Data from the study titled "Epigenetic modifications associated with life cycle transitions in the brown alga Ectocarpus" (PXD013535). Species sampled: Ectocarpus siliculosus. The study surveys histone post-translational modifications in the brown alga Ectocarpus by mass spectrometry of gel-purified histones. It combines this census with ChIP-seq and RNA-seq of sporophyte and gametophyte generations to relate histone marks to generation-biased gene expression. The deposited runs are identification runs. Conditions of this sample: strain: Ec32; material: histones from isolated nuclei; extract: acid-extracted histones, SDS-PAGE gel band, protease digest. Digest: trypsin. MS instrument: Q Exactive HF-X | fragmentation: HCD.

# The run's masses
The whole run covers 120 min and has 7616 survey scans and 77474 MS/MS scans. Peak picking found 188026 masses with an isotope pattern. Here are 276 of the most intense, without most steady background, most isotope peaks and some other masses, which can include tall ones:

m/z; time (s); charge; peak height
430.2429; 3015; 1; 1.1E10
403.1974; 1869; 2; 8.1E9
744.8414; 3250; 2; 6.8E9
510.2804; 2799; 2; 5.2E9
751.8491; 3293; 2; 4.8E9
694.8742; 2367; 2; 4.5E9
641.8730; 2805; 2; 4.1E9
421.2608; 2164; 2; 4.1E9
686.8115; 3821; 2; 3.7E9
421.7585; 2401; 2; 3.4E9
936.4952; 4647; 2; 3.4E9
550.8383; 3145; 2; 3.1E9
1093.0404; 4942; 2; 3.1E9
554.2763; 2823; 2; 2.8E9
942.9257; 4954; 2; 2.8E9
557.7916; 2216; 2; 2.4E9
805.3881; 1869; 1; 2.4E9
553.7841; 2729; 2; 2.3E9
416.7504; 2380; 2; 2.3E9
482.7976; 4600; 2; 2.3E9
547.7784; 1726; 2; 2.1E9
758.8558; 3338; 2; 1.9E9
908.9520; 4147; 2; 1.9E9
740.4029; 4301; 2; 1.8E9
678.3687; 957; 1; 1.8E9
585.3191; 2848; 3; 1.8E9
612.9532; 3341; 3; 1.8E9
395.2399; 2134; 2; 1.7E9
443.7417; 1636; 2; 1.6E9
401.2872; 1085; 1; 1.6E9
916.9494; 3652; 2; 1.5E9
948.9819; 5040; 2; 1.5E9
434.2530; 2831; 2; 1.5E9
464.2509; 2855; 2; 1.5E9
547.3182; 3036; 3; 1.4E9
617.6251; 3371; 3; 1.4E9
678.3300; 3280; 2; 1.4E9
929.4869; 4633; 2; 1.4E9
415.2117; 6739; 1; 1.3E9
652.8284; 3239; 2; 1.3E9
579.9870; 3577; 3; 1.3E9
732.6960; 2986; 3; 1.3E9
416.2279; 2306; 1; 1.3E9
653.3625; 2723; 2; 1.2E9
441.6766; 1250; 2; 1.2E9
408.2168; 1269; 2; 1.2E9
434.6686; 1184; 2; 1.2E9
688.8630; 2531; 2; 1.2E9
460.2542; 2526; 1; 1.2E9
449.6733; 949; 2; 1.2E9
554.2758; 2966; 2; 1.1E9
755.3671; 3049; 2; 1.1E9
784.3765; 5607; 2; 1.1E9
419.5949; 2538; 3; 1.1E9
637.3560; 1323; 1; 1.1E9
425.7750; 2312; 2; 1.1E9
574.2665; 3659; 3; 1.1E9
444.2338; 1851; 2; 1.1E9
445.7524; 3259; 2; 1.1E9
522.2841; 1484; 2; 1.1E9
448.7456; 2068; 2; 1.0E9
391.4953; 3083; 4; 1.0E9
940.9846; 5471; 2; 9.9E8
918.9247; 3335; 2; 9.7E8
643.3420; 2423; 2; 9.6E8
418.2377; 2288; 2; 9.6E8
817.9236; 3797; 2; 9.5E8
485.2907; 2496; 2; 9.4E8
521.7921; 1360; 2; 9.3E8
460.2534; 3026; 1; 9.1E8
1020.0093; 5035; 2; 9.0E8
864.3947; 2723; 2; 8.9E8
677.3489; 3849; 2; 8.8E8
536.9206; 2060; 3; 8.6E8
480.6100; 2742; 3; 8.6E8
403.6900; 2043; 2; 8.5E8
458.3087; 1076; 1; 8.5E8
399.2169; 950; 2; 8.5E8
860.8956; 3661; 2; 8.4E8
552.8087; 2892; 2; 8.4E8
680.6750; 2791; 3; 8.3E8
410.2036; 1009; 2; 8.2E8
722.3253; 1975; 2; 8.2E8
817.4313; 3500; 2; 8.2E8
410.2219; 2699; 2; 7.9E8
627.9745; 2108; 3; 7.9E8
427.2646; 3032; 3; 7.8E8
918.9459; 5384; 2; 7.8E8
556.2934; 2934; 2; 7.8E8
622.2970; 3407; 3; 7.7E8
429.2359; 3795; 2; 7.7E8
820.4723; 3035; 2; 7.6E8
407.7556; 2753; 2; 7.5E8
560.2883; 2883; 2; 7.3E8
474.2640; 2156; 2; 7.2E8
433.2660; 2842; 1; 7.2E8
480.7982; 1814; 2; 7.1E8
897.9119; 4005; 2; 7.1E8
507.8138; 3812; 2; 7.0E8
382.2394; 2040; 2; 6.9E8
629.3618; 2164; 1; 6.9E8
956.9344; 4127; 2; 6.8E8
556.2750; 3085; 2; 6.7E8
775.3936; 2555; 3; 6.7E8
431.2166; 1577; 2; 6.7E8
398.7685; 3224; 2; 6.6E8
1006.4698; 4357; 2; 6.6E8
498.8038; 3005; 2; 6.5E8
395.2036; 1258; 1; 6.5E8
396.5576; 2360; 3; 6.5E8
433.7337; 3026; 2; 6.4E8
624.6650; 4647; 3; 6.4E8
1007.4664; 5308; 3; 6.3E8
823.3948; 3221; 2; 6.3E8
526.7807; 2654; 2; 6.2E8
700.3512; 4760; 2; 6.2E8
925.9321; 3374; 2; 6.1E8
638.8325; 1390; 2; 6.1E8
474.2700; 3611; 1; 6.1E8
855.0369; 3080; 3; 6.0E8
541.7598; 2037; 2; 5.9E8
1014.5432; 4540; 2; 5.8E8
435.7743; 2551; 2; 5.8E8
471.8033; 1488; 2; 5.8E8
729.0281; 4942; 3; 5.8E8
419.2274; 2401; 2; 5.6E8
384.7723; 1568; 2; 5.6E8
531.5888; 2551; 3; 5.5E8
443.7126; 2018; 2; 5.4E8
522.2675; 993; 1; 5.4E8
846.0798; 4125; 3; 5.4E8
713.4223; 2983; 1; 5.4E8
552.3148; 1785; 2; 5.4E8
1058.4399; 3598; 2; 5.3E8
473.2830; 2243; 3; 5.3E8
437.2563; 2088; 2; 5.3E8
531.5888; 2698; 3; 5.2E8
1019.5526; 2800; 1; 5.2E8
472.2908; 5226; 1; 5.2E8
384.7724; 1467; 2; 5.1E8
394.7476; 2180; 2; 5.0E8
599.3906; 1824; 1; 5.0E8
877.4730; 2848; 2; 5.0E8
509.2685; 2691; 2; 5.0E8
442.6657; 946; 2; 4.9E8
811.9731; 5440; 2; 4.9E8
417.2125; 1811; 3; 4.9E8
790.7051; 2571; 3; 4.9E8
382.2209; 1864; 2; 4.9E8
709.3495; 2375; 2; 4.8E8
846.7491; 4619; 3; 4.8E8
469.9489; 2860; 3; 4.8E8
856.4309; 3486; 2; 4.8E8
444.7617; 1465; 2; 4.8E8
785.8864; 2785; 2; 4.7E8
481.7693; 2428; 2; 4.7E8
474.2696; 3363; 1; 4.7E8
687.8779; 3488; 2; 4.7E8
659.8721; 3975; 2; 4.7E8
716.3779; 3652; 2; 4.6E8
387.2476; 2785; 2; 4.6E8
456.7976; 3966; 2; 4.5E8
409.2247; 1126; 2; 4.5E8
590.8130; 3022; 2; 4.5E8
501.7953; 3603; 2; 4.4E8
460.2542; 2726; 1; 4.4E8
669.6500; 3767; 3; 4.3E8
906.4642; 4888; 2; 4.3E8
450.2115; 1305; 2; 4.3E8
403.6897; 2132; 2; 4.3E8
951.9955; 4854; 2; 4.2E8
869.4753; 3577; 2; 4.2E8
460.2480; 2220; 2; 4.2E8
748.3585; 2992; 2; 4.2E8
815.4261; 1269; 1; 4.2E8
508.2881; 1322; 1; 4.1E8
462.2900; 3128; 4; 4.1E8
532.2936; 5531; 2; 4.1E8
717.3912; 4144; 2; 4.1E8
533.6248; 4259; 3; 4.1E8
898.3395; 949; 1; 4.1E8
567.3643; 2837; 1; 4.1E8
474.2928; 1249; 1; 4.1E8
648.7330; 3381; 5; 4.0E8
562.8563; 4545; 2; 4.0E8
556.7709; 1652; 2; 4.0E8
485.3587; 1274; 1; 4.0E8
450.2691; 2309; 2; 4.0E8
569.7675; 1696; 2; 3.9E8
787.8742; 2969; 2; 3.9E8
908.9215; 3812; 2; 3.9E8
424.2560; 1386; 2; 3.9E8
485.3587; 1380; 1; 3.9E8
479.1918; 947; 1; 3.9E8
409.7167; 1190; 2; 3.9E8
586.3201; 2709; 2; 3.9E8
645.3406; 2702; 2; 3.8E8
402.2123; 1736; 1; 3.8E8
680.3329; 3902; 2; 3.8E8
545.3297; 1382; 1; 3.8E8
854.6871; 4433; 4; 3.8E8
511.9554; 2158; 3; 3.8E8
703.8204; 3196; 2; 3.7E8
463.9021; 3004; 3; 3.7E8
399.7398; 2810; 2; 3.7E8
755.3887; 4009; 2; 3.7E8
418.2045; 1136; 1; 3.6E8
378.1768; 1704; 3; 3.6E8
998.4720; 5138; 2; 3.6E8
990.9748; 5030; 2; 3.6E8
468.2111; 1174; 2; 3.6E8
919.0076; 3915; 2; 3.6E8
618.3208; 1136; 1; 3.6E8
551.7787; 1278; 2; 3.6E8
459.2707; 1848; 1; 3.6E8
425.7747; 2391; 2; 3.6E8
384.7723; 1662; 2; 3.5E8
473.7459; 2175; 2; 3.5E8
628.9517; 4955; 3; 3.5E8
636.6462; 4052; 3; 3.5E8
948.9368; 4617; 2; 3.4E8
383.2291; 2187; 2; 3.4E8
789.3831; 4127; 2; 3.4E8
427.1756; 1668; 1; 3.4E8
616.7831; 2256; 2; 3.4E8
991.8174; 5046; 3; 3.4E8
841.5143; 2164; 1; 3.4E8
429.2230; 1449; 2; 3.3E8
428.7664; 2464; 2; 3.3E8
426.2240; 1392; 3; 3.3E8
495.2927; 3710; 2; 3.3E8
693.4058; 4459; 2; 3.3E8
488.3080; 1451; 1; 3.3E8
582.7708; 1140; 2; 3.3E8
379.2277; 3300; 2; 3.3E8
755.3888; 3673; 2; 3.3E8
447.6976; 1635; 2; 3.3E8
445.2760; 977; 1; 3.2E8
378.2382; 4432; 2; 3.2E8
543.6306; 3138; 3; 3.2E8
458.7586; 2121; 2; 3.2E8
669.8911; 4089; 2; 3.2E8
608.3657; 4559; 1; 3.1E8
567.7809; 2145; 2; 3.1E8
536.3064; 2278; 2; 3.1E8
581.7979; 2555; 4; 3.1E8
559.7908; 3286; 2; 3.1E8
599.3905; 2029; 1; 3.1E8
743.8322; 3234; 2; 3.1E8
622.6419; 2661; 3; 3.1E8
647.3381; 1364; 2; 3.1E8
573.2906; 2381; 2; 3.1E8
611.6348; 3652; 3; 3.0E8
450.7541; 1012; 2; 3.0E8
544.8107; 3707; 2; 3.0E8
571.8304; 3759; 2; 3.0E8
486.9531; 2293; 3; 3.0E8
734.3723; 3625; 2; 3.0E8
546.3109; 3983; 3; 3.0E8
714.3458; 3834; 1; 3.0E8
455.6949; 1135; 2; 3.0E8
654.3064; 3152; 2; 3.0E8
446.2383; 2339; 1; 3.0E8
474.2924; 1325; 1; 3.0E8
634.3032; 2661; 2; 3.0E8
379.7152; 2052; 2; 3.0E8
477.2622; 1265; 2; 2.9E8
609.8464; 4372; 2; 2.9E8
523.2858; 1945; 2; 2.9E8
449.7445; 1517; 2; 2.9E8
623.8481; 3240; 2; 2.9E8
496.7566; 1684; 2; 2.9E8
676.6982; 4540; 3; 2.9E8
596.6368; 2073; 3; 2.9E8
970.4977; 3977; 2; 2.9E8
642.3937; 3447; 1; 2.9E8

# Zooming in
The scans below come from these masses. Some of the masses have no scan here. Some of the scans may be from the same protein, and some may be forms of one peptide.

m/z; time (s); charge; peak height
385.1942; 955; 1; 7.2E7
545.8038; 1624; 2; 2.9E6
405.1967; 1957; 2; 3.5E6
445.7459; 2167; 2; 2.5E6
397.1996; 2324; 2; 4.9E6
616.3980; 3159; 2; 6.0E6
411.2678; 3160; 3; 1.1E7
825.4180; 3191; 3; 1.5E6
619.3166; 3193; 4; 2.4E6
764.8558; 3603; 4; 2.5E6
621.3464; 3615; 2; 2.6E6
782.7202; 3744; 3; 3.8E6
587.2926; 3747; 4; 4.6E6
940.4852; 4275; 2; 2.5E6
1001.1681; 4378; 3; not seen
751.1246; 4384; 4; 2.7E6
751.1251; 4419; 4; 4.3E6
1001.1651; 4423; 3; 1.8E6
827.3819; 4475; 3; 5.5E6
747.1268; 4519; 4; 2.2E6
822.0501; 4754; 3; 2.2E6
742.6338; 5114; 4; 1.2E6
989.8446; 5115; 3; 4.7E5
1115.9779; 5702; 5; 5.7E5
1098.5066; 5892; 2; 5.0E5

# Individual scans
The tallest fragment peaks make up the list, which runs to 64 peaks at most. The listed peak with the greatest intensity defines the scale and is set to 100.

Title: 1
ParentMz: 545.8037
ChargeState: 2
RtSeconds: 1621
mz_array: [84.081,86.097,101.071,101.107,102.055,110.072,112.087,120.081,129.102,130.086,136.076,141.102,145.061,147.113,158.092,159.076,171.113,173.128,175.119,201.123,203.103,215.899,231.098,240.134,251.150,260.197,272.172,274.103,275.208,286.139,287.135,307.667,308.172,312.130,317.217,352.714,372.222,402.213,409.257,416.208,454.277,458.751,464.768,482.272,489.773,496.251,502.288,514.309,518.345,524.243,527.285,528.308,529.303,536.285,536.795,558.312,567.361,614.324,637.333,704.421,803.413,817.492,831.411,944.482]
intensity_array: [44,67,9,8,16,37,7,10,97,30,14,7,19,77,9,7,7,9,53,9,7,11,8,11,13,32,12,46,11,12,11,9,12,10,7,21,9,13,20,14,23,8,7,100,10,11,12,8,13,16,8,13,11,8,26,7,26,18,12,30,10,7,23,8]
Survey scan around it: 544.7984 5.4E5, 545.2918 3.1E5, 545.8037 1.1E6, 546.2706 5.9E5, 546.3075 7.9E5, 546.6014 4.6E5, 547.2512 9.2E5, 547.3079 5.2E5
Interpreted peaks:
147.113 → y1+ +K
260.197 → y2+ +L
454.277 → y4+ +GH
567.361 → y5+ +L
704.421 → y6+ +H
352.714 → y6++
409.257 → y7++ +L
502.288 → y9++ +GE
145.061 → b2+ +SG
274.103 → b3+ +E
524.243 → b5+ +LH
637.333 → b6+ +L
831.411 → b8+ +GH
416.208 → b8++
129.102 → y1-H2O+
130.086 → y1-NH3+
464.768 → y8-H2O++
496.251 → a5+
803.413 → a8+
536.795 → prec-H2O++
171.113 → internal LG
251.150 → internal LH
308.172 → internal HLG
84.081 → imm K-NH3
86.097 → imm L/I
101.107 → imm K
102.055 → imm E
110.072 → imm H
Match: SGELHLGHLK
ID confidence: 0.99
From: Phenylalanine--tRNA ligase alpha subunit (Esi_0177_0023, D7FN85)

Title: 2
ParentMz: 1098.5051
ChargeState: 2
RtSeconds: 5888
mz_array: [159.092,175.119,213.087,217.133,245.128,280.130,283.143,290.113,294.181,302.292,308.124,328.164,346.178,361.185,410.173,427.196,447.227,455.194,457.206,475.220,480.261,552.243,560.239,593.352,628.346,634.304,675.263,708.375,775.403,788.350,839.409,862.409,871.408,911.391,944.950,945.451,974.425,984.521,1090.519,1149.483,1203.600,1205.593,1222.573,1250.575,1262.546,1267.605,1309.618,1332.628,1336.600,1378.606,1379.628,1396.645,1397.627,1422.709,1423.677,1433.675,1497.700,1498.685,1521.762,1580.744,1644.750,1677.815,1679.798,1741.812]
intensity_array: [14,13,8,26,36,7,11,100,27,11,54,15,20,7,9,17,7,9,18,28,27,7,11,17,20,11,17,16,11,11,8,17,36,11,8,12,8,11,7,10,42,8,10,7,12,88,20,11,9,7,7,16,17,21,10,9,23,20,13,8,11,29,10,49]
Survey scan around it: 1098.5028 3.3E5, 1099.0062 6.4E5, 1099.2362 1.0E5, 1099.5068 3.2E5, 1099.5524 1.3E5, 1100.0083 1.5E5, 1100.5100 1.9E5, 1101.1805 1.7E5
Interpreted peaks:
294.181 → y2+ +FK
480.261 → y3+ +W
593.352 → y4+ +I
708.375 → y5+ +D
1267.605 → y10+
634.304 → y10++
1396.645 → y11+ +E
1497.700 → y12+ +T
1644.750 → y13+ +F
1741.812 → y14+ +P
871.408 → y14++
944.950 → y15++ +F
308.124 → b3+ +GSY
455.194 → b4+ +F
552.243 → b5+ +P
1203.600 → y10-CH4SO+
1250.575 → y10-NH3+
1379.628 → y11-NH3+
1677.815 → y14-CH4SO+
839.409 → y14-CH4SO++
862.409 → y14-H2O++
290.113 → b3-H2O+
911.391 → b8-H2O+
280.130 → a3+
427.196 → a4+
217.133 → internal FP-CO
245.128 → internal FP
328.164 → internal PFT-H2O
346.178 → internal PFT
475.220 → internal PFTE
560.239 → internal PSM(+15.99)EV
675.263 → internal PSM(+15.99)EVD
159.092 → imm W
945.451 → y15++ isotope
Match: GSYFPFTEPSM(+15.99)EVDIWFK
ID confidence: 0.99
From: Phenylalanine--tRNA ligase alpha subunit (Esi_0177_0023, D7FN85)

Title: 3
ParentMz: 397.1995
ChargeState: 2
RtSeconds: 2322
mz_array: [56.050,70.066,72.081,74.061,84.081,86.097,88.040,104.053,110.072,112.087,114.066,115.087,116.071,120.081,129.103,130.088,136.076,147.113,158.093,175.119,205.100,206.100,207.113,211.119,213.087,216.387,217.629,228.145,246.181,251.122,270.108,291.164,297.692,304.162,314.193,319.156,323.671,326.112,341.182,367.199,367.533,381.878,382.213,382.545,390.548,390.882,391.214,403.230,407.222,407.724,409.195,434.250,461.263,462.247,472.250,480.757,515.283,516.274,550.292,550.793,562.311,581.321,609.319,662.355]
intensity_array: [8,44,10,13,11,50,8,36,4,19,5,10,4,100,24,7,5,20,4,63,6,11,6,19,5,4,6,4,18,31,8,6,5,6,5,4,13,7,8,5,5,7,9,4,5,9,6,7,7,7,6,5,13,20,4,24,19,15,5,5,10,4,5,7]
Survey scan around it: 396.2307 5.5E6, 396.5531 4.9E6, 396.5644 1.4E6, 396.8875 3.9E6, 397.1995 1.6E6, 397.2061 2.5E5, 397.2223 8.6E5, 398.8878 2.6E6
Interpreted peaks:
147.113 → y1+ +K
246.181 → y2+ +V
515.283 → y5+ +GPD
662.355 → y6+ +F
129.103 → y1-H2O+
130.088 → y1-NH3+
251.122 → a2+
270.108 → internal GPD
70.066 → imm P
72.081 → imm V
84.081 → imm K-NH3
88.040 → imm D
104.053 → imm M
120.081 → imm F
Match: MFGPDVK
ID confidence: 0.90
From: Phenylalanine--tRNA ligase alpha subunit (Esi_0177_0023, D7FN85)

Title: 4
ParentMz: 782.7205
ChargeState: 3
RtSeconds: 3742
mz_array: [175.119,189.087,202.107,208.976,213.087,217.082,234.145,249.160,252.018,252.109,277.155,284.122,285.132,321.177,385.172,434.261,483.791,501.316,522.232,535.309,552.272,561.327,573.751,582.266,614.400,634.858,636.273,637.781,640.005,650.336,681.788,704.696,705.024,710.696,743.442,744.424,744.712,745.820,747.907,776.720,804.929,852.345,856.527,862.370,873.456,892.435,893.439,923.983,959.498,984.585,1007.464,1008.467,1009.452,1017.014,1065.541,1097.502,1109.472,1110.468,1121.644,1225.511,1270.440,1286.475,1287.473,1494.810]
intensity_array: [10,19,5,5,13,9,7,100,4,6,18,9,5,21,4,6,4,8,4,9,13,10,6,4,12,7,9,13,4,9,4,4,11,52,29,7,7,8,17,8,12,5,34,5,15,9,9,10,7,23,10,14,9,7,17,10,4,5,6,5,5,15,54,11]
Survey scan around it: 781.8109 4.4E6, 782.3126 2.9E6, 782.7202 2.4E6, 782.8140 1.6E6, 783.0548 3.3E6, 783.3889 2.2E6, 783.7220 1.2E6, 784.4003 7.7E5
Interpreted peaks:
175.119 → y1+ +R
501.316 → y4+ +LNV
614.400 → y5+ +I
743.442 → y6+ +E
856.527 → y7+ +I
984.585 → y8+ +Q
1121.644 → y9+ +H
561.327 → y9++
634.858 → y10++ +F
1494.810 → y12+ +PE
747.907 → y12++
804.929 → y13++ +N
873.456 → y14++ +H
923.983 → y15++ +T
959.498 → y16++ +A
1017.014 → y17++ +D
1065.541 → y18++ +P
710.696 → y18+++
217.082 → b2+ +DT
852.345 → b8+
1225.511 → b11+ +PEF
681.788 → b12++ +H
745.820 → b13++ +Q
483.791 → y8-H2O++
189.087 → a2+
776.720 → prec-H2O+++
284.122 → internal PDA
385.172 → internal TPDA
522.232 → internal PDATH
636.273 → internal PDATHN
Match: DTPDATHNPEFHQIEILNVR
ID confidence: 0.99
From: Phenylalanine--tRNA ligase alpha subunit (Esi_0177_0023, D7FN85)

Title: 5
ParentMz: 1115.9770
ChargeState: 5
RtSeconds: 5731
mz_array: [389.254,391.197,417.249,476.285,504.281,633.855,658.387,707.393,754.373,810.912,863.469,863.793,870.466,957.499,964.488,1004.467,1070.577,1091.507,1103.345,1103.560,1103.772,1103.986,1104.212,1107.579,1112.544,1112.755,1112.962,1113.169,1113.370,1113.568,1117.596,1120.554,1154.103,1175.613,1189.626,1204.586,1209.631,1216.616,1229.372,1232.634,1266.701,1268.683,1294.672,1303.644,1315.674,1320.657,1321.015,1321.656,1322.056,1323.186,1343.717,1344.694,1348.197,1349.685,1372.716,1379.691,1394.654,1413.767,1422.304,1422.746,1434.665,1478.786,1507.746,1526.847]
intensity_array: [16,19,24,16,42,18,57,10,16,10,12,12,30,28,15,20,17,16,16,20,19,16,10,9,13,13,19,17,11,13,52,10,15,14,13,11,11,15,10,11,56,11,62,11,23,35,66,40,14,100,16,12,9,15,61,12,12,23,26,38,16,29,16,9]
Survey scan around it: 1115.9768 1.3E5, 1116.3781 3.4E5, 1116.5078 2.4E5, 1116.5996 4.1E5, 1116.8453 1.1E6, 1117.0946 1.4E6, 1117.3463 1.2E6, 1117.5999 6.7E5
Interpreted peaks: no assignments
Match: no peptide assigned

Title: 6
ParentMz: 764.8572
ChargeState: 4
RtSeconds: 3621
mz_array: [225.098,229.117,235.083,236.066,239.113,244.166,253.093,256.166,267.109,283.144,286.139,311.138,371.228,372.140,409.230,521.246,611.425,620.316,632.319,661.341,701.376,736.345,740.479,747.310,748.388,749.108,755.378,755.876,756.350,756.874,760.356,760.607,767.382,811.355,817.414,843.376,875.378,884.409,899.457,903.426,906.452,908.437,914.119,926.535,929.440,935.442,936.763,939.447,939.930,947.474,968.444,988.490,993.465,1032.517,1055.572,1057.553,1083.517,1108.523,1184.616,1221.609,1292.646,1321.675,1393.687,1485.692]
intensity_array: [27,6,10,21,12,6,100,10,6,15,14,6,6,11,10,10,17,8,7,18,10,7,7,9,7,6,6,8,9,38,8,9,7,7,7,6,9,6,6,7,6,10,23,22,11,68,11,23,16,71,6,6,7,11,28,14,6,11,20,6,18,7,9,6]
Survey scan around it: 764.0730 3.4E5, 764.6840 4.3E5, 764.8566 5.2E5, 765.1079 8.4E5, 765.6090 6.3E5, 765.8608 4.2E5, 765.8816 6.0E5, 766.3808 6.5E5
Interpreted peaks:
611.425 → y5+
926.535 → y8+ +GEE
1055.572 → y9+ +E
1184.616 → y10+ +E
1321.675 → y11+ +H
661.341 → y11++
935.442 → y23+++
253.093 → b2+ +DH
747.310 → b12++
235.083 → b2-H2O+
225.098 → a2+
760.356 → prec-H2O++++
760.607 → prec-NH3++++
Match: DHPARDM(+15.99)QDTFYIEHEEGEEPLLLR
ID confidence: 0.90
From: Phenylalanine--tRNA ligase alpha subunit (Esi_0177_0023, D7FN85)

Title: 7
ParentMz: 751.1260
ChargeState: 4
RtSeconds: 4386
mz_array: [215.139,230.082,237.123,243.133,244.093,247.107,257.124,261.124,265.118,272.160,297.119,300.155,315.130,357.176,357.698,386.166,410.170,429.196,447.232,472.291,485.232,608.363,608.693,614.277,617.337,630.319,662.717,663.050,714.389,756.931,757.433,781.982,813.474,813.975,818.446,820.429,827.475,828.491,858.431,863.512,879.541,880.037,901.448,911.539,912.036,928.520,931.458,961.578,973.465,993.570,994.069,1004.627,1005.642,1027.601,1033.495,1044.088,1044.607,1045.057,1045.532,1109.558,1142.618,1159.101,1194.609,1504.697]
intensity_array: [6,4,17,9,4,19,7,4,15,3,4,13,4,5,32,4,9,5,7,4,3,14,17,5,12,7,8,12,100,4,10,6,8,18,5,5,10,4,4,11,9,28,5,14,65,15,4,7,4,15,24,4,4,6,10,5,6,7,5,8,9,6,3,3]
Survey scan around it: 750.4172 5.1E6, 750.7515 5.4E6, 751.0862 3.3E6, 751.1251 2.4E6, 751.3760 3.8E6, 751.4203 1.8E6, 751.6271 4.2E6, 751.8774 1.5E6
Interpreted peaks:
447.232 → y4+
617.337 → y6+ +GI
714.389 → y7+ +P
357.698 → y7++
827.475 → y8+ +L
928.520 → y9+ +T
1027.601 → y10+ +V
1142.618 → y11+ +D
1109.558 → y20++
1159.101 → y21++ +V
1194.609 → y22++ +A
820.429 → y23+++ +A
858.431 → y24+++ +N
901.448 → y25+++ +E
300.155 → b3+ +DAL
429.196 → b4+ +E
614.277 → b6+ +NA
272.160 → a3+
257.124 → internal NAA
297.119 → internal ENA-H2O
315.130 → internal ENA
357.176 → internal LEN
386.166 → internal ENAA
Match: DALENAAVEAEM(+15.99)EKDKVDVTLPGIQSGR
ID confidence: 0.99
From: Phenylalanine--tRNA ligase alpha subunit (Esi_0177_0023, D7FN85)

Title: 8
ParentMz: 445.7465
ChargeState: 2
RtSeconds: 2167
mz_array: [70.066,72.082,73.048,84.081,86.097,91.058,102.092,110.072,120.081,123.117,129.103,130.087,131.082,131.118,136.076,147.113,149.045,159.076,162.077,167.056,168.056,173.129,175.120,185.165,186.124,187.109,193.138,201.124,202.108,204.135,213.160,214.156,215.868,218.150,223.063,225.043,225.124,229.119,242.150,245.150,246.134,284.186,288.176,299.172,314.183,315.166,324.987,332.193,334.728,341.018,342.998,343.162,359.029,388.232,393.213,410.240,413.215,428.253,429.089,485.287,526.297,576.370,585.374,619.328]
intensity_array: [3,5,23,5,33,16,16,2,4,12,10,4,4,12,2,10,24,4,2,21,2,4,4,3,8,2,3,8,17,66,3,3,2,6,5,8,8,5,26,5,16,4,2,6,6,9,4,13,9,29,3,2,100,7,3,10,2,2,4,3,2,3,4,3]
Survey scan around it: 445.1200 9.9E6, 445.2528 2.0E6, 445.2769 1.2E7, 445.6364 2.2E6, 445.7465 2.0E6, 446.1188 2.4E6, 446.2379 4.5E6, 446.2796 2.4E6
Interpreted peaks:
147.113 → y1+ +K
619.328 → y5+
159.076 → b2+ +AS
129.103 → y1-H2O+
130.087 → y1-NH3+
131.082 → a2+
84.081 → imm K-NH3
86.097 → imm L/I
Match: ASLEETLK
ID confidence: 0.30
From: Phenylalanine--tRNA ligase alpha subunit (Esi_0177_0023, D7FN85), if the peptide is right

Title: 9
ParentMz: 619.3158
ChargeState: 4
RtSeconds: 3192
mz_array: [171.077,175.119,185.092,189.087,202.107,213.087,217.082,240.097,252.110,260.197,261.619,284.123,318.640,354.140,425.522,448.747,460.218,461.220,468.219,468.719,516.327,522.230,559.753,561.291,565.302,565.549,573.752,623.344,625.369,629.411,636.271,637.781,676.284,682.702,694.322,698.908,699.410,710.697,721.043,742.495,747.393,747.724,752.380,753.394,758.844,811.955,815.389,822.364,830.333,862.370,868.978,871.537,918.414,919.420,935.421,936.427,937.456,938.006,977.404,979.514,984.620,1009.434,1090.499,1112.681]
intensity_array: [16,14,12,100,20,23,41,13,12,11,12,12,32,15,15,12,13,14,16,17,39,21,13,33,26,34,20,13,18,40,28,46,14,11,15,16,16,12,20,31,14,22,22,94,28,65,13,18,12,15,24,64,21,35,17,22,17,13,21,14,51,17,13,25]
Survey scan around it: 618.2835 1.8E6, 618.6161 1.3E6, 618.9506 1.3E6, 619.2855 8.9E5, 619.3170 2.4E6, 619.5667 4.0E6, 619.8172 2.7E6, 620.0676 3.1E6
Against scan 4, the neutral mass is about 128.09 Da heavier. Recurring here: scan 4's b2+. Shifted by that mass: that scan's y4+ to 629.411 (y5+ here), y5+ to 742.495 (y6+ here), y6+ to 871.537 (y7+ here), y7+ to 984.620 (y8+ here), y8+ to 1112.681 (y9+ here).
Interpreted peaks:
516.327 → y4+
629.411 → y5+ +L
742.495 → y6+ +I
871.537 → y7+ +E
984.620 → y8+ +I
1112.681 → y9+ +Q
625.369 → y10++ +H
698.908 → y11++ +F
811.955 → y13++ +PE
868.978 → y14++ +N
682.702 → y17+++ +ATH
721.043 → y18+++ +D
753.394 → y19+++ +P
565.302 → y19++++
217.082 → b2+ +DT
979.514 → y16-NH3++
189.087 → a2+
185.092 → internal PD-CO
213.087 → internal PD
252.110 → internal HN
284.123 → internal PDA
522.230 → internal PDATH
636.271 → internal PDATHN
565.549 → y19++++ isotope
699.410 → y11++ isotope
Match: DTPDATHNPEFHQIEILNVRK
ID confidence: 0.99
From: Phenylalanine--tRNA ligase alpha subunit (Esi_0177_0023, D7FN85)

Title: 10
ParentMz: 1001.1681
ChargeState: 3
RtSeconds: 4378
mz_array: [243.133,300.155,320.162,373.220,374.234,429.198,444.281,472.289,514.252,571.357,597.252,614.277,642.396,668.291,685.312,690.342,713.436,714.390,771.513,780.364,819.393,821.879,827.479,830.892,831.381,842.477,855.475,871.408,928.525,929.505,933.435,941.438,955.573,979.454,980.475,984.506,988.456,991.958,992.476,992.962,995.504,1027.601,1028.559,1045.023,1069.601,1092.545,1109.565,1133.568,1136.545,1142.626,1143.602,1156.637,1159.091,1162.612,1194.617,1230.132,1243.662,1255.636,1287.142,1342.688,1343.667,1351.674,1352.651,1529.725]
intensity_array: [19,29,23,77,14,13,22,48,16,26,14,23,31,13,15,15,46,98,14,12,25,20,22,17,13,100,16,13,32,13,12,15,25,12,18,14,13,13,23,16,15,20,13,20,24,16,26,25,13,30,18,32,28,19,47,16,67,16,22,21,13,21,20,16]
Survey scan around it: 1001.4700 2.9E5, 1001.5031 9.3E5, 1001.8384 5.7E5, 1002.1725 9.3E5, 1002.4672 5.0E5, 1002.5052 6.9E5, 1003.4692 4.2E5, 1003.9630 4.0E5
The same neutral mass as scan 7, in a different charge state and at about the same time. The peaks in common include scan 7's y7+, y8+, y9+, y10+, y11+, y20++, y21++ and y22++.
Interpreted peaks:
714.390 → y7+
827.479 → y8+ +L
928.525 → y9+ +T
1027.601 → y10+ +V
1142.626 → y11+ +D
1045.023 → y19++
1109.565 → y20++ +E
1159.091 → y21++ +V
1194.617 → y22++ +A
1230.132 → y23++ +A
1287.142 → y24++ +N
1351.674 → y25++ +E
300.155 → b3+ +DAL
429.198 → b4+ +E
614.277 → b6+ +NA
685.312 → b7+ +A
1162.612 → y22-CH4SO++
1342.688 → y25-H2O++
597.252 → b6-NH3+
668.291 → b7-NH3+
979.454 → b18-NH3++
995.504 → prec-NH3+++
Match: DALENAAVEAEM(+15.99)EKDKVDVTLPGIQSGR
ID confidence: 0.90
From: Phenylalanine--tRNA ligase alpha subunit (Esi_0177_0023, D7FN85)

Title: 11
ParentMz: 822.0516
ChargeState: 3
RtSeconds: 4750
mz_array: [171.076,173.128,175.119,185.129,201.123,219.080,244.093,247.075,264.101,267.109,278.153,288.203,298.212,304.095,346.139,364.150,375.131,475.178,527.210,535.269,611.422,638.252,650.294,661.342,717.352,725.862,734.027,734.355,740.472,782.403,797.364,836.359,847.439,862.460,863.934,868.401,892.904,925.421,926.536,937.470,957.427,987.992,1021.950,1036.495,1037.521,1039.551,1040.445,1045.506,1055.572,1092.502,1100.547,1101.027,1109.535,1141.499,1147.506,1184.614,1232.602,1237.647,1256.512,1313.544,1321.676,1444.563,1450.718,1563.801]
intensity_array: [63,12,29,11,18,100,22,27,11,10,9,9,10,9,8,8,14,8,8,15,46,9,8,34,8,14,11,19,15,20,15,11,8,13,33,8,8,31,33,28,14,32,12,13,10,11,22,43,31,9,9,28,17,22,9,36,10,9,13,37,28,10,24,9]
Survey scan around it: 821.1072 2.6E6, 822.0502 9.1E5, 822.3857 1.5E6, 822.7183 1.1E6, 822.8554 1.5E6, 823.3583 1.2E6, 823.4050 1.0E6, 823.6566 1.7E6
Against scan 6, the neutral mass is about 592.27 Da lighter. The peaks in common include scan 6's y5+, y8+, y9+, y10+, y11+ and y11++.
Interpreted peaks:
175.119 → y1+ +R
288.203 → y2+ +L
611.422 → y5+ +PLL
740.472 → y6+ +E
926.536 → y8+ +GE
1055.572 → y9+ +E
1184.614 → y10+ +E
1321.676 → y11+ +H
661.342 → y11++
1450.718 → y12+ +E
725.862 → y12++
1563.801 → y13+ +I
782.403 → y13++
863.934 → y14++ +Y
937.470 → y15++ +F
987.992 → y16++ +T
1045.506 → y17++ +D
1109.535 → y18++ +Q
247.075 → b2+ +DM
375.131 → b3+ +Q
717.352 → y12-NH3++
1036.495 → y17-H2O++
1101.027 → y18-NH3++
219.080 → a2+
244.093 → internal QD
267.109 → internal EH
346.139 → internal DTF-H2O
364.150 → internal DTF
527.210 → internal DTFY
Match: DMQDTFYIEHEEGEEPLLLR
ID confidence: 0.99
From: Phenylalanine--tRNA ligase alpha subunit (Esi_0177_0023, D7FN85)

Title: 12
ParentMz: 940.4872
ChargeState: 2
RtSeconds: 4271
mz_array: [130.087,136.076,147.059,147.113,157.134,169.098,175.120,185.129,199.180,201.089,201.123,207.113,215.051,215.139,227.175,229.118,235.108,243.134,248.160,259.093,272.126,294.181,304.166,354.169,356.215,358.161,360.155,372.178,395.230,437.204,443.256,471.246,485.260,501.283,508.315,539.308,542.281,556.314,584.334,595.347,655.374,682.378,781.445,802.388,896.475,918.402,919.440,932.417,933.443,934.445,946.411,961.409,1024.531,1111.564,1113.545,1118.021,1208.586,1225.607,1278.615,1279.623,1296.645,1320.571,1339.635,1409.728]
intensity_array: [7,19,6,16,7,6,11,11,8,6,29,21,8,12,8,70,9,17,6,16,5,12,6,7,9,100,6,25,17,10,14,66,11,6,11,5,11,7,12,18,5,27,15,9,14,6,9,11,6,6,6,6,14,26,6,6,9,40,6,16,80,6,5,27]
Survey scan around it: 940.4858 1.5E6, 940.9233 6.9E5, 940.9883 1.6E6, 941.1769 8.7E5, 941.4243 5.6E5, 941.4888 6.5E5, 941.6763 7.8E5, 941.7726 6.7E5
Interpreted peaks:
147.113 → y1+ +K
294.181 → y2+ +F
395.230 → y3+ +T
508.315 → y4+ +L
595.347 → y5+ +S
682.378 → y6+ +S
781.445 → y7+ +V
896.475 → y8+ +D
1024.531 → y9+ +Q
1111.564 → y10+ +S
1225.607 → y11+ +N
1296.645 → y12+ +A
1409.728 → y13+ +I
229.118 → b2+ +VE
358.161 → b3+ +E
471.246 → b4+ +L
584.334 → b5+ +I
130.087 → y1-NH3+
1208.586 → y11-NH3+
1279.623 → y12-NH3+
201.123 → a2+
157.134 → internal IA-CO
185.129 → internal IA
199.180 → internal LI-CO
215.139 → internal LT
227.175 → internal LI
243.134 → internal EL
259.093 → internal EE
354.169 → internal EEL-H2O
372.178 → internal EEL
485.260 → internal EELI
Match: VEELIANSQDVSSLTFK
ID confidence: 0.99
From: DEK-C domain-containing protein (Esi_0688_0006, D7G5Y5)

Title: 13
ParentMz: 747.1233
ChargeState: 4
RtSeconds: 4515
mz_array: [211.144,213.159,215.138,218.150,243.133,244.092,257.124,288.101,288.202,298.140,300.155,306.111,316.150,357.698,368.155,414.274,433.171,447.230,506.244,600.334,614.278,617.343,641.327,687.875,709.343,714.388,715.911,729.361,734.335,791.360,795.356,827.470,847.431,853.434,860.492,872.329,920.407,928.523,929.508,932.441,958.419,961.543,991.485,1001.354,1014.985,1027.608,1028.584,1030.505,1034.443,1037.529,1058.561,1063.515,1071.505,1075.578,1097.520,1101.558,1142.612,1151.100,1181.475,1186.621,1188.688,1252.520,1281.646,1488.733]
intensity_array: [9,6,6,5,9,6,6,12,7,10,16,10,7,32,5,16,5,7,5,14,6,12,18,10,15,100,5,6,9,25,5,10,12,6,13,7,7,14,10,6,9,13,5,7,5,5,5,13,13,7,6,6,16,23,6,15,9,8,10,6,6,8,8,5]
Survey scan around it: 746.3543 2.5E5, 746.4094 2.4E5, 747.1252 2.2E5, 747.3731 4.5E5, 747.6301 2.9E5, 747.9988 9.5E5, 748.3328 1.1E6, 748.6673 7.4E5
Against scan 7, this peptide measures about 16.01 Da lighter. Recurring here: scan 7's b6+, y4+, y6+, y7+, y7++, y8+, y9+ and y11+. Shifted by that mass, divided by the ion's charge: that scan's y20++ to 1101.558, y21++ to 1151.100, y22++ to 1186.621.
Interpreted peaks:
447.230 → y4+
617.343 → y6+ +GI
714.388 → y7+ +P
357.698 → y7++
827.470 → y8+ +L
928.523 → y9+ +T
1142.612 → y11+ +DV
1101.558 → y20++
1151.100 → y21++ +V
1186.621 → y22++ +A
300.155 → b3+ +DAL
614.278 → b6+ +ENA
1071.505 → b20-NH3++
257.124 → internal NAA
Match: DALENAAVEAEMEKDKVDVTLPGIQSGR
ID confidence: 0.90
From: Phenylalanine--tRNA ligase alpha subunit (Esi_0177_0023, D7FN85)
Probable second peptide in the scan: ESVIGGFNWAM(+15.99)NEGPMTEEK (3+, m/z 748.00): b3+ 316.150, y4+ 506.244, y6+ 734.335, y7+ 791.360, y8+ 920.407, y9+ 1034.443, y10+ 1181.475, y11+ 1252.520

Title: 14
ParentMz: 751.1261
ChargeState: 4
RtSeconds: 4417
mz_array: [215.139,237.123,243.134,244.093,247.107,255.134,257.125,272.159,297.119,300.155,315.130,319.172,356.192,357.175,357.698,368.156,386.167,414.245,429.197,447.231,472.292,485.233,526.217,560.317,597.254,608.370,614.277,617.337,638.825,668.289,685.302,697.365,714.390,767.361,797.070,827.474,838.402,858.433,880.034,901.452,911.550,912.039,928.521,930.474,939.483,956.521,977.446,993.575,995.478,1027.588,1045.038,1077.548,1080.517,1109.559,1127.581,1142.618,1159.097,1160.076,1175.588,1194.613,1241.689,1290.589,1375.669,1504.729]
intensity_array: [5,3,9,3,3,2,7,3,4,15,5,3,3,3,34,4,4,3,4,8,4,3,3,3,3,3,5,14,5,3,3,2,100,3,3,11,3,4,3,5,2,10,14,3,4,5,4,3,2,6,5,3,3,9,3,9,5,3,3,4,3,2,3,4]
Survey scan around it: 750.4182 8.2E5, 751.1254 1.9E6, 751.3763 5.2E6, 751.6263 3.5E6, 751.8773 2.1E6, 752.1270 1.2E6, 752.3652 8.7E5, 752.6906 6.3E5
Same precursor as scan 7. Recurring here: scan 7's y9+, y10+, y11+, y20++, y21++, y22++, y24+++ and y25+++.
Interpreted peaks:
319.172 → y3+ +SGR
447.231 → y4+ +Q
560.317 → y5+ +I
617.337 → y6+ +G
714.390 → y7+ +P
357.698 → y7++
827.474 → y8+ +L
414.245 → y8++
928.521 → y9+ +T
1027.588 → y10+ +V
1142.618 → y11+ +D
1241.689 → y12+ +V
1045.038 → y19++
1109.559 → y20++ +E
1159.097 → y21++ +V
1194.613 → y22++ +A
858.433 → y24+++ +NA
901.452 → y25+++ +E
300.155 → b3+ +DAL
429.197 → b4+ +E
614.277 → b6+ +NA
697.365 → y7-NH3+
526.217 → b5-NH3+
597.254 → b6-NH3+
668.289 → b7-NH3+
767.361 → b8-NH3+
272.159 → a3+
215.139 → internal TL
243.134 → internal LE
244.093 → internal EN
257.125 → internal NAA
297.119 → internal ENA-H2O
315.130 → internal ENA
356.192 → internal NAAV
357.175 → internal LEN
386.167 → internal ENAA
Match: DALENAAVEAEM(+15.99)EKDKVDVTLPGIQSGR
ID confidence: 0.99
From: Phenylalanine--tRNA ligase alpha subunit (Esi_0177_0023, D7FN85)

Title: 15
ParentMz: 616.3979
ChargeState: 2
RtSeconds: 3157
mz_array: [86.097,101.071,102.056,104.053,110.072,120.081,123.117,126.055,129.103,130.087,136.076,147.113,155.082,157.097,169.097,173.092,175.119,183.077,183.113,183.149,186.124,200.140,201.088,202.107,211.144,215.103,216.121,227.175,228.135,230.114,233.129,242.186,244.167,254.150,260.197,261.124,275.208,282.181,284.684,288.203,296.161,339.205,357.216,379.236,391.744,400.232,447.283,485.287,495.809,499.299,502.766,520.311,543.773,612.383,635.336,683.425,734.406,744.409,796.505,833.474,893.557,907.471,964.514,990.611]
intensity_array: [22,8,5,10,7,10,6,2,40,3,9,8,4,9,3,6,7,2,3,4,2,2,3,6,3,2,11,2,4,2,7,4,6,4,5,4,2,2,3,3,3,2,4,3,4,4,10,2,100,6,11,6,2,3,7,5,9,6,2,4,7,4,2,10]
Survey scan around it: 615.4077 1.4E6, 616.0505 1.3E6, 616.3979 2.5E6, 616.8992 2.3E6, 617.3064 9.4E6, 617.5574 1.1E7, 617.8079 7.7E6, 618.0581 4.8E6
Interpreted peaks:
175.119 → y1+ +R
400.232 → y4+ +APG
499.299 → y5+ +V
612.383 → y6+ +I
683.425 → y7+ +A
796.505 → y8+ +L
893.557 → y9+ +P
447.283 → y9++
990.611 → y10+ +P
495.809 → y10++
242.186 → b2+ +LK
282.181 → internal PLA
379.236 → internal PPLA
86.097 → imm L/I
Match: LKPPLAIVAPGR
ID confidence: 0.98
From: Phenylalanine--tRNA ligase alpha subunit (Esi_0177_0023, D7FN85)
Probable second peptide in the scan: EALM(+15.99)TTVHAMTATQMVVDGTSKK (4+, m/z 617.31): y1+ 147.113, b2+ 201.088, y2+ 275.208, y5+ 520.311, y6+ 635.336, y7+ 734.406, y8+ 833.474, y9+ 964.514

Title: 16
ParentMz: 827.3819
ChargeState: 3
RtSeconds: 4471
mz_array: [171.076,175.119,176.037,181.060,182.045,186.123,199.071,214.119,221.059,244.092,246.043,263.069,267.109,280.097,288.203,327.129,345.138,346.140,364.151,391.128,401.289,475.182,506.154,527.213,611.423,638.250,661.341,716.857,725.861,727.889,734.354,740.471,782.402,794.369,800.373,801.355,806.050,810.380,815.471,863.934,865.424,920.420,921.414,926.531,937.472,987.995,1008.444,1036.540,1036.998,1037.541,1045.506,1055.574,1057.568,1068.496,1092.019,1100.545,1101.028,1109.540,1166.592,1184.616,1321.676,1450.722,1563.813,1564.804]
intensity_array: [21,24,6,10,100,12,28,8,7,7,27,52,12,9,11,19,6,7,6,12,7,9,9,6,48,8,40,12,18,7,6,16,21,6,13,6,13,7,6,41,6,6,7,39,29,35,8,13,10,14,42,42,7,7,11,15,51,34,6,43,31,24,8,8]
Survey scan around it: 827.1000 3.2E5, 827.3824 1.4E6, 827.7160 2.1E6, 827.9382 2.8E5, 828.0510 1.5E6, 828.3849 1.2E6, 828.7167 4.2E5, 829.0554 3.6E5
Compared with scan 11, the neutral mass is about 15.99 Da heavier. Shared peaks include that scan's y12++, y13+, y13++, y14++, y15++, y16++, y17++ and y18++. Moved by the same mass: scan 11's b2+ to 263.069, b3+ to 391.128.
Interpreted peaks:
175.119 → y1+ +R
288.203 → y2+ +L
401.289 → y3+ +L
611.423 → y5+ +PL
740.471 → y6+ +E
926.531 → y8+ +GE
1055.574 → y9+ +E
1184.616 → y10+ +E
1321.676 → y11+ +H
661.341 → y11++
1450.722 → y12+ +E
725.861 → y12++
1563.813 → y13+ +I
782.402 → y13++
863.934 → y14++ +Y
937.472 → y15++ +F
987.995 → y16++ +T
1045.506 → y17++ +D
1109.540 → y18++ +Q
263.069 → b2+ +DM(+15.99)
391.128 → b3+ +Q
506.154 → b4+ +D
716.857 → y12-H2O++
1036.998 → y17-NH3++
1101.028 → y18-NH3++
199.071 → b2-CH4SO+
327.129 → b3-CH4SO+
806.050 → prec-CH4SO+++
244.092 → internal QD
267.109 → internal EH
345.138 → internal QDT
346.140 → internal DTF-H2O
364.151 → internal DTF
527.213 → internal DTFY
1564.804 → y13+ isotope
Match: DM(+15.99)QDTFYIEHEEGEEPLLLR
ID confidence: 0.99
From: Phenylalanine--tRNA ligase alpha subunit (Esi_0177_0023, D7FN85)

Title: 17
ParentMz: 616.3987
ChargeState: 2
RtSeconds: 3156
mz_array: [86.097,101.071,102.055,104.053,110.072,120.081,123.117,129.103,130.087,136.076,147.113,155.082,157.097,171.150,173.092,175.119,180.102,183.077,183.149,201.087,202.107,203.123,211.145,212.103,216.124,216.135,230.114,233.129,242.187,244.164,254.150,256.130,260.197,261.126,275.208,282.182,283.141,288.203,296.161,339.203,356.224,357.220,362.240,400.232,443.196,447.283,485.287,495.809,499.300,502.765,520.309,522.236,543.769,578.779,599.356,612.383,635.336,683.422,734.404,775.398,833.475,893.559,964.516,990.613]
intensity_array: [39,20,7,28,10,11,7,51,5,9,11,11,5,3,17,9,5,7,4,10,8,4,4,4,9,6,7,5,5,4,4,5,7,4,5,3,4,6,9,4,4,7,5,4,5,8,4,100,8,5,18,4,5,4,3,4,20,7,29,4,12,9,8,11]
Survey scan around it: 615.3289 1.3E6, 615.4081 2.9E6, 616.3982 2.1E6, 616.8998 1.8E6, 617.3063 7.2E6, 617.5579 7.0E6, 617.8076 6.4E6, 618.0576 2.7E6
The same precursor as scan 15 and at about the same time. Shared peaks include scan 15's y4+, y5+, y6+, y7+, y9+, y9++, y10+ and y10++.
Interpreted peaks:
175.119 → y1+ +R
400.232 → y4+ +APG
499.300 → y5+ +V
612.383 → y6+ +I
683.422 → y7+ +A
893.559 → y9+ +PL
447.283 → y9++
990.613 → y10+ +P
495.809 → y10++
242.187 → b2+ +LK
282.182 → internal PLA
86.097 → imm L/I
Match: LKPPLAIVAPGR
ID confidence: 0.98
From: Phenylalanine--tRNA ligase alpha subunit (Esi_0177_0023, D7FN85)
Probable second peptide in the scan: EALM(+15.99)TTVHAMTATQMVVDGTSKK (4+, m/z 617.31): y1+ 147.113, b2+ 201.087, y2+ 275.208, y3+ 362.240, y5+ 520.309, y6+ 635.336, y7+ 734.404, y8+ 833.475, y9+ 964.516

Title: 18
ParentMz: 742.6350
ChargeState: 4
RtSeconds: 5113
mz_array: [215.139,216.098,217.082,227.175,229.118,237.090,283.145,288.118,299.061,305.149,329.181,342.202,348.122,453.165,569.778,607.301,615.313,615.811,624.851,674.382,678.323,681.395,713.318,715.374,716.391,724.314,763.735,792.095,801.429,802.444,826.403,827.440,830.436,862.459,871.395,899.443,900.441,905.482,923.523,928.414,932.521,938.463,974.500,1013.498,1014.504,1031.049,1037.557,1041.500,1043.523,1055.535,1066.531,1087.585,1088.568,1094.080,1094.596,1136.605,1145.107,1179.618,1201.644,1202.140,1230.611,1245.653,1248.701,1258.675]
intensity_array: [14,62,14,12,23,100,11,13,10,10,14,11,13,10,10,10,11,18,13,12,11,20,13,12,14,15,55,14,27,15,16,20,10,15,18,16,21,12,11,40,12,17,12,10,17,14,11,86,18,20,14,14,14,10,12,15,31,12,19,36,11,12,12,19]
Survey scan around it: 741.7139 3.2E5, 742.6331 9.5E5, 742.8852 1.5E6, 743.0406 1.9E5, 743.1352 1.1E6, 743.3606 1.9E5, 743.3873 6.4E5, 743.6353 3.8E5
Interpreted peaks:
237.090 → y2+ +AM(+15.99)
453.165 → y4+ +SE
216.098 → b2+ +SQ
329.181 → b3+ +L
871.395 → b7+
928.414 → b8+ +G
1041.500 → b9+ +I
569.778 → b10++ +P
974.500 → b17++
1031.049 → b18++ +L
1087.585 → b19++ +I
1145.107 → b20++ +D
763.735 → b20+++
1201.644 → b21++ +I
801.429 → b21+++
348.122 → y3-H2O+
217.082 → internal SE
227.175 → internal LI
229.118 → internal ID
288.118 → internal SEA
342.202 → internal LID
1202.140 → b21++ isotope
Match: SQLEEHFGIPLADRKPELIDILSEAM(+15.99)
ID confidence: 0.99
From: DEK-C domain-containing protein (Esi_0688_0006, D7G5Y5)

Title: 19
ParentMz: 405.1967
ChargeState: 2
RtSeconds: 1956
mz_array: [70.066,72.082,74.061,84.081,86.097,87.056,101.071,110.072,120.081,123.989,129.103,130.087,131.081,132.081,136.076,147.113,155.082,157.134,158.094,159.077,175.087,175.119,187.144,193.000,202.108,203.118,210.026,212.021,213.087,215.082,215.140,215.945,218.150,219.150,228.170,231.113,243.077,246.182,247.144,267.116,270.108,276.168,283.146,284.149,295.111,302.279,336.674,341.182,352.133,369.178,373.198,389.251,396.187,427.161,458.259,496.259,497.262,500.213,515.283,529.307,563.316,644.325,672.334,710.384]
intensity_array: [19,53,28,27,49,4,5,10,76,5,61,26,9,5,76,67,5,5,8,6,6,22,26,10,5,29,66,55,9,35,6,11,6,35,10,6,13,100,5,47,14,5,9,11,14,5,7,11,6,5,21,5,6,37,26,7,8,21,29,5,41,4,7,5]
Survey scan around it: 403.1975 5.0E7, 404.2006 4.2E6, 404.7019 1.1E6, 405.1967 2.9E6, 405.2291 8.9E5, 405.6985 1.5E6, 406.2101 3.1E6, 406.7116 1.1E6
Compared with scan 3, the neutral mass is about 15.99 Da heavier. The peaks in common include scan 3's y1+, y2+ and y5+.
Interpreted peaks:
147.113 → y1+ +K
246.182 → y2+ +V
458.259 → y4+ +PD
515.283 → y5+ +G
295.111 → b2+ +M(+15.99)F
352.133 → b3+ +G
129.103 → y1-H2O+
130.087 → y1-NH3+
228.170 → y2-H2O+
231.113 → b2-CH4SO+
500.213 → b5-CH4SO+
267.116 → a2+
373.198 → prec-CH4SO++
270.108 → internal GPD
369.178 → internal GPDV
70.066 → imm P
72.082 → imm V
84.081 → imm K-NH3
120.081 → imm F
Match: M(+15.99)FGPDVK
ID confidence: 0.99
From: Phenylalanine--tRNA ligase alpha subunit (Esi_0177_0023, D7FN85)

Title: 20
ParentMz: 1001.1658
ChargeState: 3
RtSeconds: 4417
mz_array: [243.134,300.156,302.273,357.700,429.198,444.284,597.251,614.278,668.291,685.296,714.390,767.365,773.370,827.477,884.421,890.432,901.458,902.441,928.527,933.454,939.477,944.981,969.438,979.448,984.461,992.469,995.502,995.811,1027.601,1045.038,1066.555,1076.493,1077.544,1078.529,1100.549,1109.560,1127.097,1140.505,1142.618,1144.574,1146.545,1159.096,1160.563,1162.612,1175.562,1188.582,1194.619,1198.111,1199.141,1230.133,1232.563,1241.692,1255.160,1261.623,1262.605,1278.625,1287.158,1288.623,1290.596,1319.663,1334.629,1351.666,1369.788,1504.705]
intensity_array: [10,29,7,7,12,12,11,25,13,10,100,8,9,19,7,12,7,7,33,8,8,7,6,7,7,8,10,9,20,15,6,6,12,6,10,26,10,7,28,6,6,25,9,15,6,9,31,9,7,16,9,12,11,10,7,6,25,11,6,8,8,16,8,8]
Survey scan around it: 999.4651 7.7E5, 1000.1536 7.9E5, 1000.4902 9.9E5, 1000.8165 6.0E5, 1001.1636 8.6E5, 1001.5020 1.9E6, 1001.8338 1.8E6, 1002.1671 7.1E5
The same neutral mass as scan 14, at another charge and at about the same time. Shared peaks include that scan's y10+, y11+, y12+, y19++, y20++, y21++, y22++ and y25+++.
Interpreted peaks:
714.390 → y7+
357.700 → y7++
827.477 → y8+ +L
928.527 → y9+ +T
1027.601 → y10+ +V
1142.618 → y11+ +D
1241.692 → y12+ +V
1369.788 → y13+ +K
944.981 → y17++
1045.038 → y19++ +AE
1109.560 → y20++ +E
1159.096 → y21++ +V
1194.619 → y22++ +A
1230.133 → y23++ +A
1287.158 → y24++ +N
1351.666 → y25++ +E
901.458 → y25+++
300.156 → b3+ +DAL
429.198 → b4+ +E
614.278 → b6+ +NA
984.461 → b10+
1144.574 → b21++
1100.549 → y20-H2O++
1127.097 → y21-CH4SO++
1162.612 → y22-CH4SO++
1255.160 → y24-CH4SO++
1278.625 → y24-NH3++
597.251 → b6-NH3+
668.291 → b7-NH3+
767.365 → b8-NH3+
979.448 → b18-NH3++
995.502 → prec-NH3+++
243.134 → internal LE
Match: DALENAAVEAEM(+15.99)EKDKVDVTLPGIQSGR
ID confidence: 0.99
From: Phenylalanine--tRNA ligase alpha subunit (Esi_0177_0023, D7FN85)

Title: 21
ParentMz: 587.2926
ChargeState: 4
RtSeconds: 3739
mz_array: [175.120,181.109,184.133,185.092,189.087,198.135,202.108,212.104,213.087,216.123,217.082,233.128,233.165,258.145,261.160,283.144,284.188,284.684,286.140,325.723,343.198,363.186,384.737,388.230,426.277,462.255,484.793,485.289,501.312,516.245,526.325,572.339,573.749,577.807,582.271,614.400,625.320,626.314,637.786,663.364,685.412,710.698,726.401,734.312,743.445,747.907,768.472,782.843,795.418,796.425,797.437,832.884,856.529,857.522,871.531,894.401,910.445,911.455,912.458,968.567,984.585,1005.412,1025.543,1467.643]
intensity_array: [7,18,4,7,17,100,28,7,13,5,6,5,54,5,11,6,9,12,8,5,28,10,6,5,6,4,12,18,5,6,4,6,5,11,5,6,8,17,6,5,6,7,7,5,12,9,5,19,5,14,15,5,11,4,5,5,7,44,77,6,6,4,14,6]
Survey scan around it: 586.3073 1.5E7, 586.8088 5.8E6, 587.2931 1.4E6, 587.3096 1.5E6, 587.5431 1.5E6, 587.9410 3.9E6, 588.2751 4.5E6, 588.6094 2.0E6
Same neutral mass as scan 4, in a different charge state and at about the same time. Shared peaks include scan 4's y1+, y4+, y5+, y6+, y7+, y8+, y12++ and y18+++.
Interpreted peaks:
175.120 → y1+ +R
388.230 → y3+ +NV
501.312 → y4+ +L
614.400 → y5+ +I
743.445 → y6+ +E
856.529 → y7+ +I
984.585 → y8+ +Q
747.907 → y12++
710.698 → y18+++
217.082 → b2+ +DT
796.425 → y13-NH3++
189.087 → a2+
286.140 → a3+
Match: DTPDATHNPEFHQIEILNVR
ID confidence: 0.90
From: Phenylalanine--tRNA ligase alpha subunit (Esi_0177_0023, D7FN85)

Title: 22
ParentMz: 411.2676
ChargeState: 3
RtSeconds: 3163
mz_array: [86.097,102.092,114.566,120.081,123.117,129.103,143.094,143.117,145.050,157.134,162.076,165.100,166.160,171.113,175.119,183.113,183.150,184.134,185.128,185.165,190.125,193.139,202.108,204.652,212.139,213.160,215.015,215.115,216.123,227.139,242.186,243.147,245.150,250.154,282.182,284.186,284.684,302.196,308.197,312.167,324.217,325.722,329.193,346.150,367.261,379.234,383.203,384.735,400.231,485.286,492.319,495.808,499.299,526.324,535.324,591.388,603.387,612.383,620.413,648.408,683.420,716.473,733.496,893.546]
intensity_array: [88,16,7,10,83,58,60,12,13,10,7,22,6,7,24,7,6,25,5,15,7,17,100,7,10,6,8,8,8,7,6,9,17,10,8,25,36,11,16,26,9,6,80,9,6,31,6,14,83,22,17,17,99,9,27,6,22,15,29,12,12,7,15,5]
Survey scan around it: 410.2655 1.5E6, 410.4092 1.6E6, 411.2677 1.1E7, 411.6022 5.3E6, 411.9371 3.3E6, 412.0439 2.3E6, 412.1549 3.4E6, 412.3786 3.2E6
The same neutral mass as scan 15, at another charge and at about the same time. The peaks in common include scan 15's b2+, y1+, y4+, y5+, y6+, y7+ and y10++.
Interpreted peaks:
175.119 → y1+ +R
329.193 → y3+ +PG
165.100 → y3++
400.231 → y4+ +A
499.299 → y5+ +V
250.154 → y5++
612.383 → y6+ +I
683.420 → y7+ +A
495.808 → y10++ +PPL
242.186 → b2+ +LK
620.413 → b6+
733.496 → b7+ +I
215.115 → y2-NH3+
312.167 → y3-NH3+
383.203 → y4-NH3+
603.387 → b6-NH3+
302.196 → b6-NH3++
716.473 → b7-NH3+
492.319 → b10-NH3++
143.117 → internal VA-CO
157.134 → internal LA-CO
171.113 → internal VA
185.128 → internal LA
185.165 → internal IV-CO
213.160 → internal IV
282.182 → internal PLA
308.197 → internal PPL
379.234 → internal PPLA
591.388 → internal PPLAIV
86.097 → imm L/I
Match: LKPPLAIVAPGR
ID confidence: 0.98
From: Phenylalanine--tRNA ligase alpha subunit (Esi_0177_0023, D7FN85)

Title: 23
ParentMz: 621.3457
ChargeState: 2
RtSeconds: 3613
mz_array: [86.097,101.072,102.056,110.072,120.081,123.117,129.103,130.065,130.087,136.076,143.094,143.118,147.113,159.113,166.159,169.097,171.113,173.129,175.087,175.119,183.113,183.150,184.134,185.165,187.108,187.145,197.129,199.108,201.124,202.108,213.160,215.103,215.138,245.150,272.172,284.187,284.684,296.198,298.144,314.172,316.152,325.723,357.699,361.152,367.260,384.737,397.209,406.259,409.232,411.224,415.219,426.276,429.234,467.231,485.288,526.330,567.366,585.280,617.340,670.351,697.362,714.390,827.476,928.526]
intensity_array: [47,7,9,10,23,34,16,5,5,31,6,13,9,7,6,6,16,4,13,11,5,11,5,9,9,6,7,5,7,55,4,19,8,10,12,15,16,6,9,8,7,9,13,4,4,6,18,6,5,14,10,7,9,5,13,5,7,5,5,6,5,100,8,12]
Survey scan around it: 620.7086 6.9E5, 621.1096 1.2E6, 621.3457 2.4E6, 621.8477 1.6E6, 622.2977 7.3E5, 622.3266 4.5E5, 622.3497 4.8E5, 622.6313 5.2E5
Against scan 13, the neutral mass is about 1743.79 Da lighter. Shared peaks include that scan's y6+, y7+, y7++, y8+ and y9+.
Interpreted peaks:
175.119 → y1+ +R
617.340 → y6+
714.390 → y7+ +P
357.699 → y7++
827.476 → y8+ +L
928.526 → y9+ +T
215.103 → b2+ +VD
314.172 → b3+ +V
415.219 → b4+ +T
697.362 → y7-NH3+
397.209 → b4-H2O+
187.108 → a2+
316.152 → internal DVT
429.234 → internal DVTL
86.097 → imm L/I
101.072 → imm Q
Match: VDVTLPGIQSGR
ID confidence: 0.99
From: Phenylalanine--tRNA ligase alpha subunit (Esi_0177_0023, D7FN85)

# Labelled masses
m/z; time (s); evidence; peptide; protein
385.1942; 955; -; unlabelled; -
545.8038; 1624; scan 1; SGELHLGHLK; Phenylalanine--tRNA ligase alpha subunit (D7FN85)
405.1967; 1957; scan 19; M(+15.99)FGPDVK; Phenylalanine--tRNA ligase alpha subunit (D7FN85)
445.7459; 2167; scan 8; ASLEETLK (only a guess); Phenylalanine--tRNA ligase alpha subunit (D7FN85), if the peptide is right
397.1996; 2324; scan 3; MFGPDVK; Phenylalanine--tRNA ligase alpha subunit (D7FN85)
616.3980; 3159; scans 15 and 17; LKPPLAIVAPGR; Phenylalanine--tRNA ligase alpha subunit (D7FN85)
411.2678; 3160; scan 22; LKPPLAIVAPGR; Phenylalanine--tRNA ligase alpha subunit (D7FN85)
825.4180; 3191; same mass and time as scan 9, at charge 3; DTPDATHNPEFHQIEILNVRK; Phenylalanine--tRNA ligase alpha subunit (D7FN85)
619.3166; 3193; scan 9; DTPDATHNPEFHQIEILNVRK; Phenylalanine--tRNA ligase alpha subunit (D7FN85)
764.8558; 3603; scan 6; DHPARDM(+15.99)QDTFYIEHEEGEEPLLLR; Phenylalanine--tRNA ligase alpha subunit (D7FN85)
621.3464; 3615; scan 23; VDVTLPGIQSGR; Phenylalanine--tRNA ligase alpha subunit (D7FN85)
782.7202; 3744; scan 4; DTPDATHNPEFHQIEILNVR; Phenylalanine--tRNA ligase alpha subunit (D7FN85)
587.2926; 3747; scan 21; DTPDATHNPEFHQIEILNVR; Phenylalanine--tRNA ligase alpha subunit (D7FN85)
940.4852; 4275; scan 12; VEELIANSQDVSSLTFK; DEK-C domain-containing protein (D7G5Y5)
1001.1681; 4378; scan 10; DALENAAVEAEM(+15.99)EKDKVDVTLPGIQSGR; Phenylalanine--tRNA ligase alpha subunit (D7FN85)
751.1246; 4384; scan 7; DALENAAVEAEM(+15.99)EKDKVDVTLPGIQSGR; Phenylalanine--tRNA ligase alpha subunit (D7FN85)
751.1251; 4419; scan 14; DALENAAVEAEM(+15.99)EKDKVDVTLPGIQSGR; Phenylalanine--tRNA ligase alpha subunit (D7FN85)
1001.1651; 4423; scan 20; DALENAAVEAEM(+15.99)EKDKVDVTLPGIQSGR; Phenylalanine--tRNA ligase alpha subunit (D7FN85)
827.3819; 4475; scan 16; DM(+15.99)QDTFYIEHEEGEEPLLLR; Phenylalanine--tRNA ligase alpha subunit (D7FN85)
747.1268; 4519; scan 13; DALENAAVEAEMEKDKVDVTLPGIQSGR; Phenylalanine--tRNA ligase alpha subunit (D7FN85)
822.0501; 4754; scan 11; DMQDTFYIEHEEGEEPLLLR; Phenylalanine--tRNA ligase alpha subunit (D7FN85)
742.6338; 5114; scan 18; SQLEEHFGIPLADRKPELIDILSEAM(+15.99); DEK-C domain-containing protein (D7G5Y5)
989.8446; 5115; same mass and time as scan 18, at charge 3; SQLEEHFGIPLADRKPELIDILSEAM(+15.99); DEK-C domain-containing protein (D7G5Y5)
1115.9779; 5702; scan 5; unlabelled; -
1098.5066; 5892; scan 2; GSYFPFTEPSM(+15.99)EVDIWFK; Phenylalanine--tRNA ligase alpha subunit (D7FN85)

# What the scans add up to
- Scans 1, 2, 3, 4, 6, 7, 9, 10, 11, 13, 14, 15, 16, 17, 19, 20, 21, 22 and 23: 10 peptides of Phenylalanine--tRNA ligase alpha subunit (Esi_0177_0023, D7FN85). These scans cover residues 164-191, 244-268, 282-293, 298-328, 338-344 and 349-366 of its 450 residues. Scan 8 may belong here too.
- Scans 12 and 18: 2 peptides of DEK-C domain-containing protein (Esi_0688_0006, D7G5Y5). These scans cover residues 82-98 and 102-127 of its 127 residues.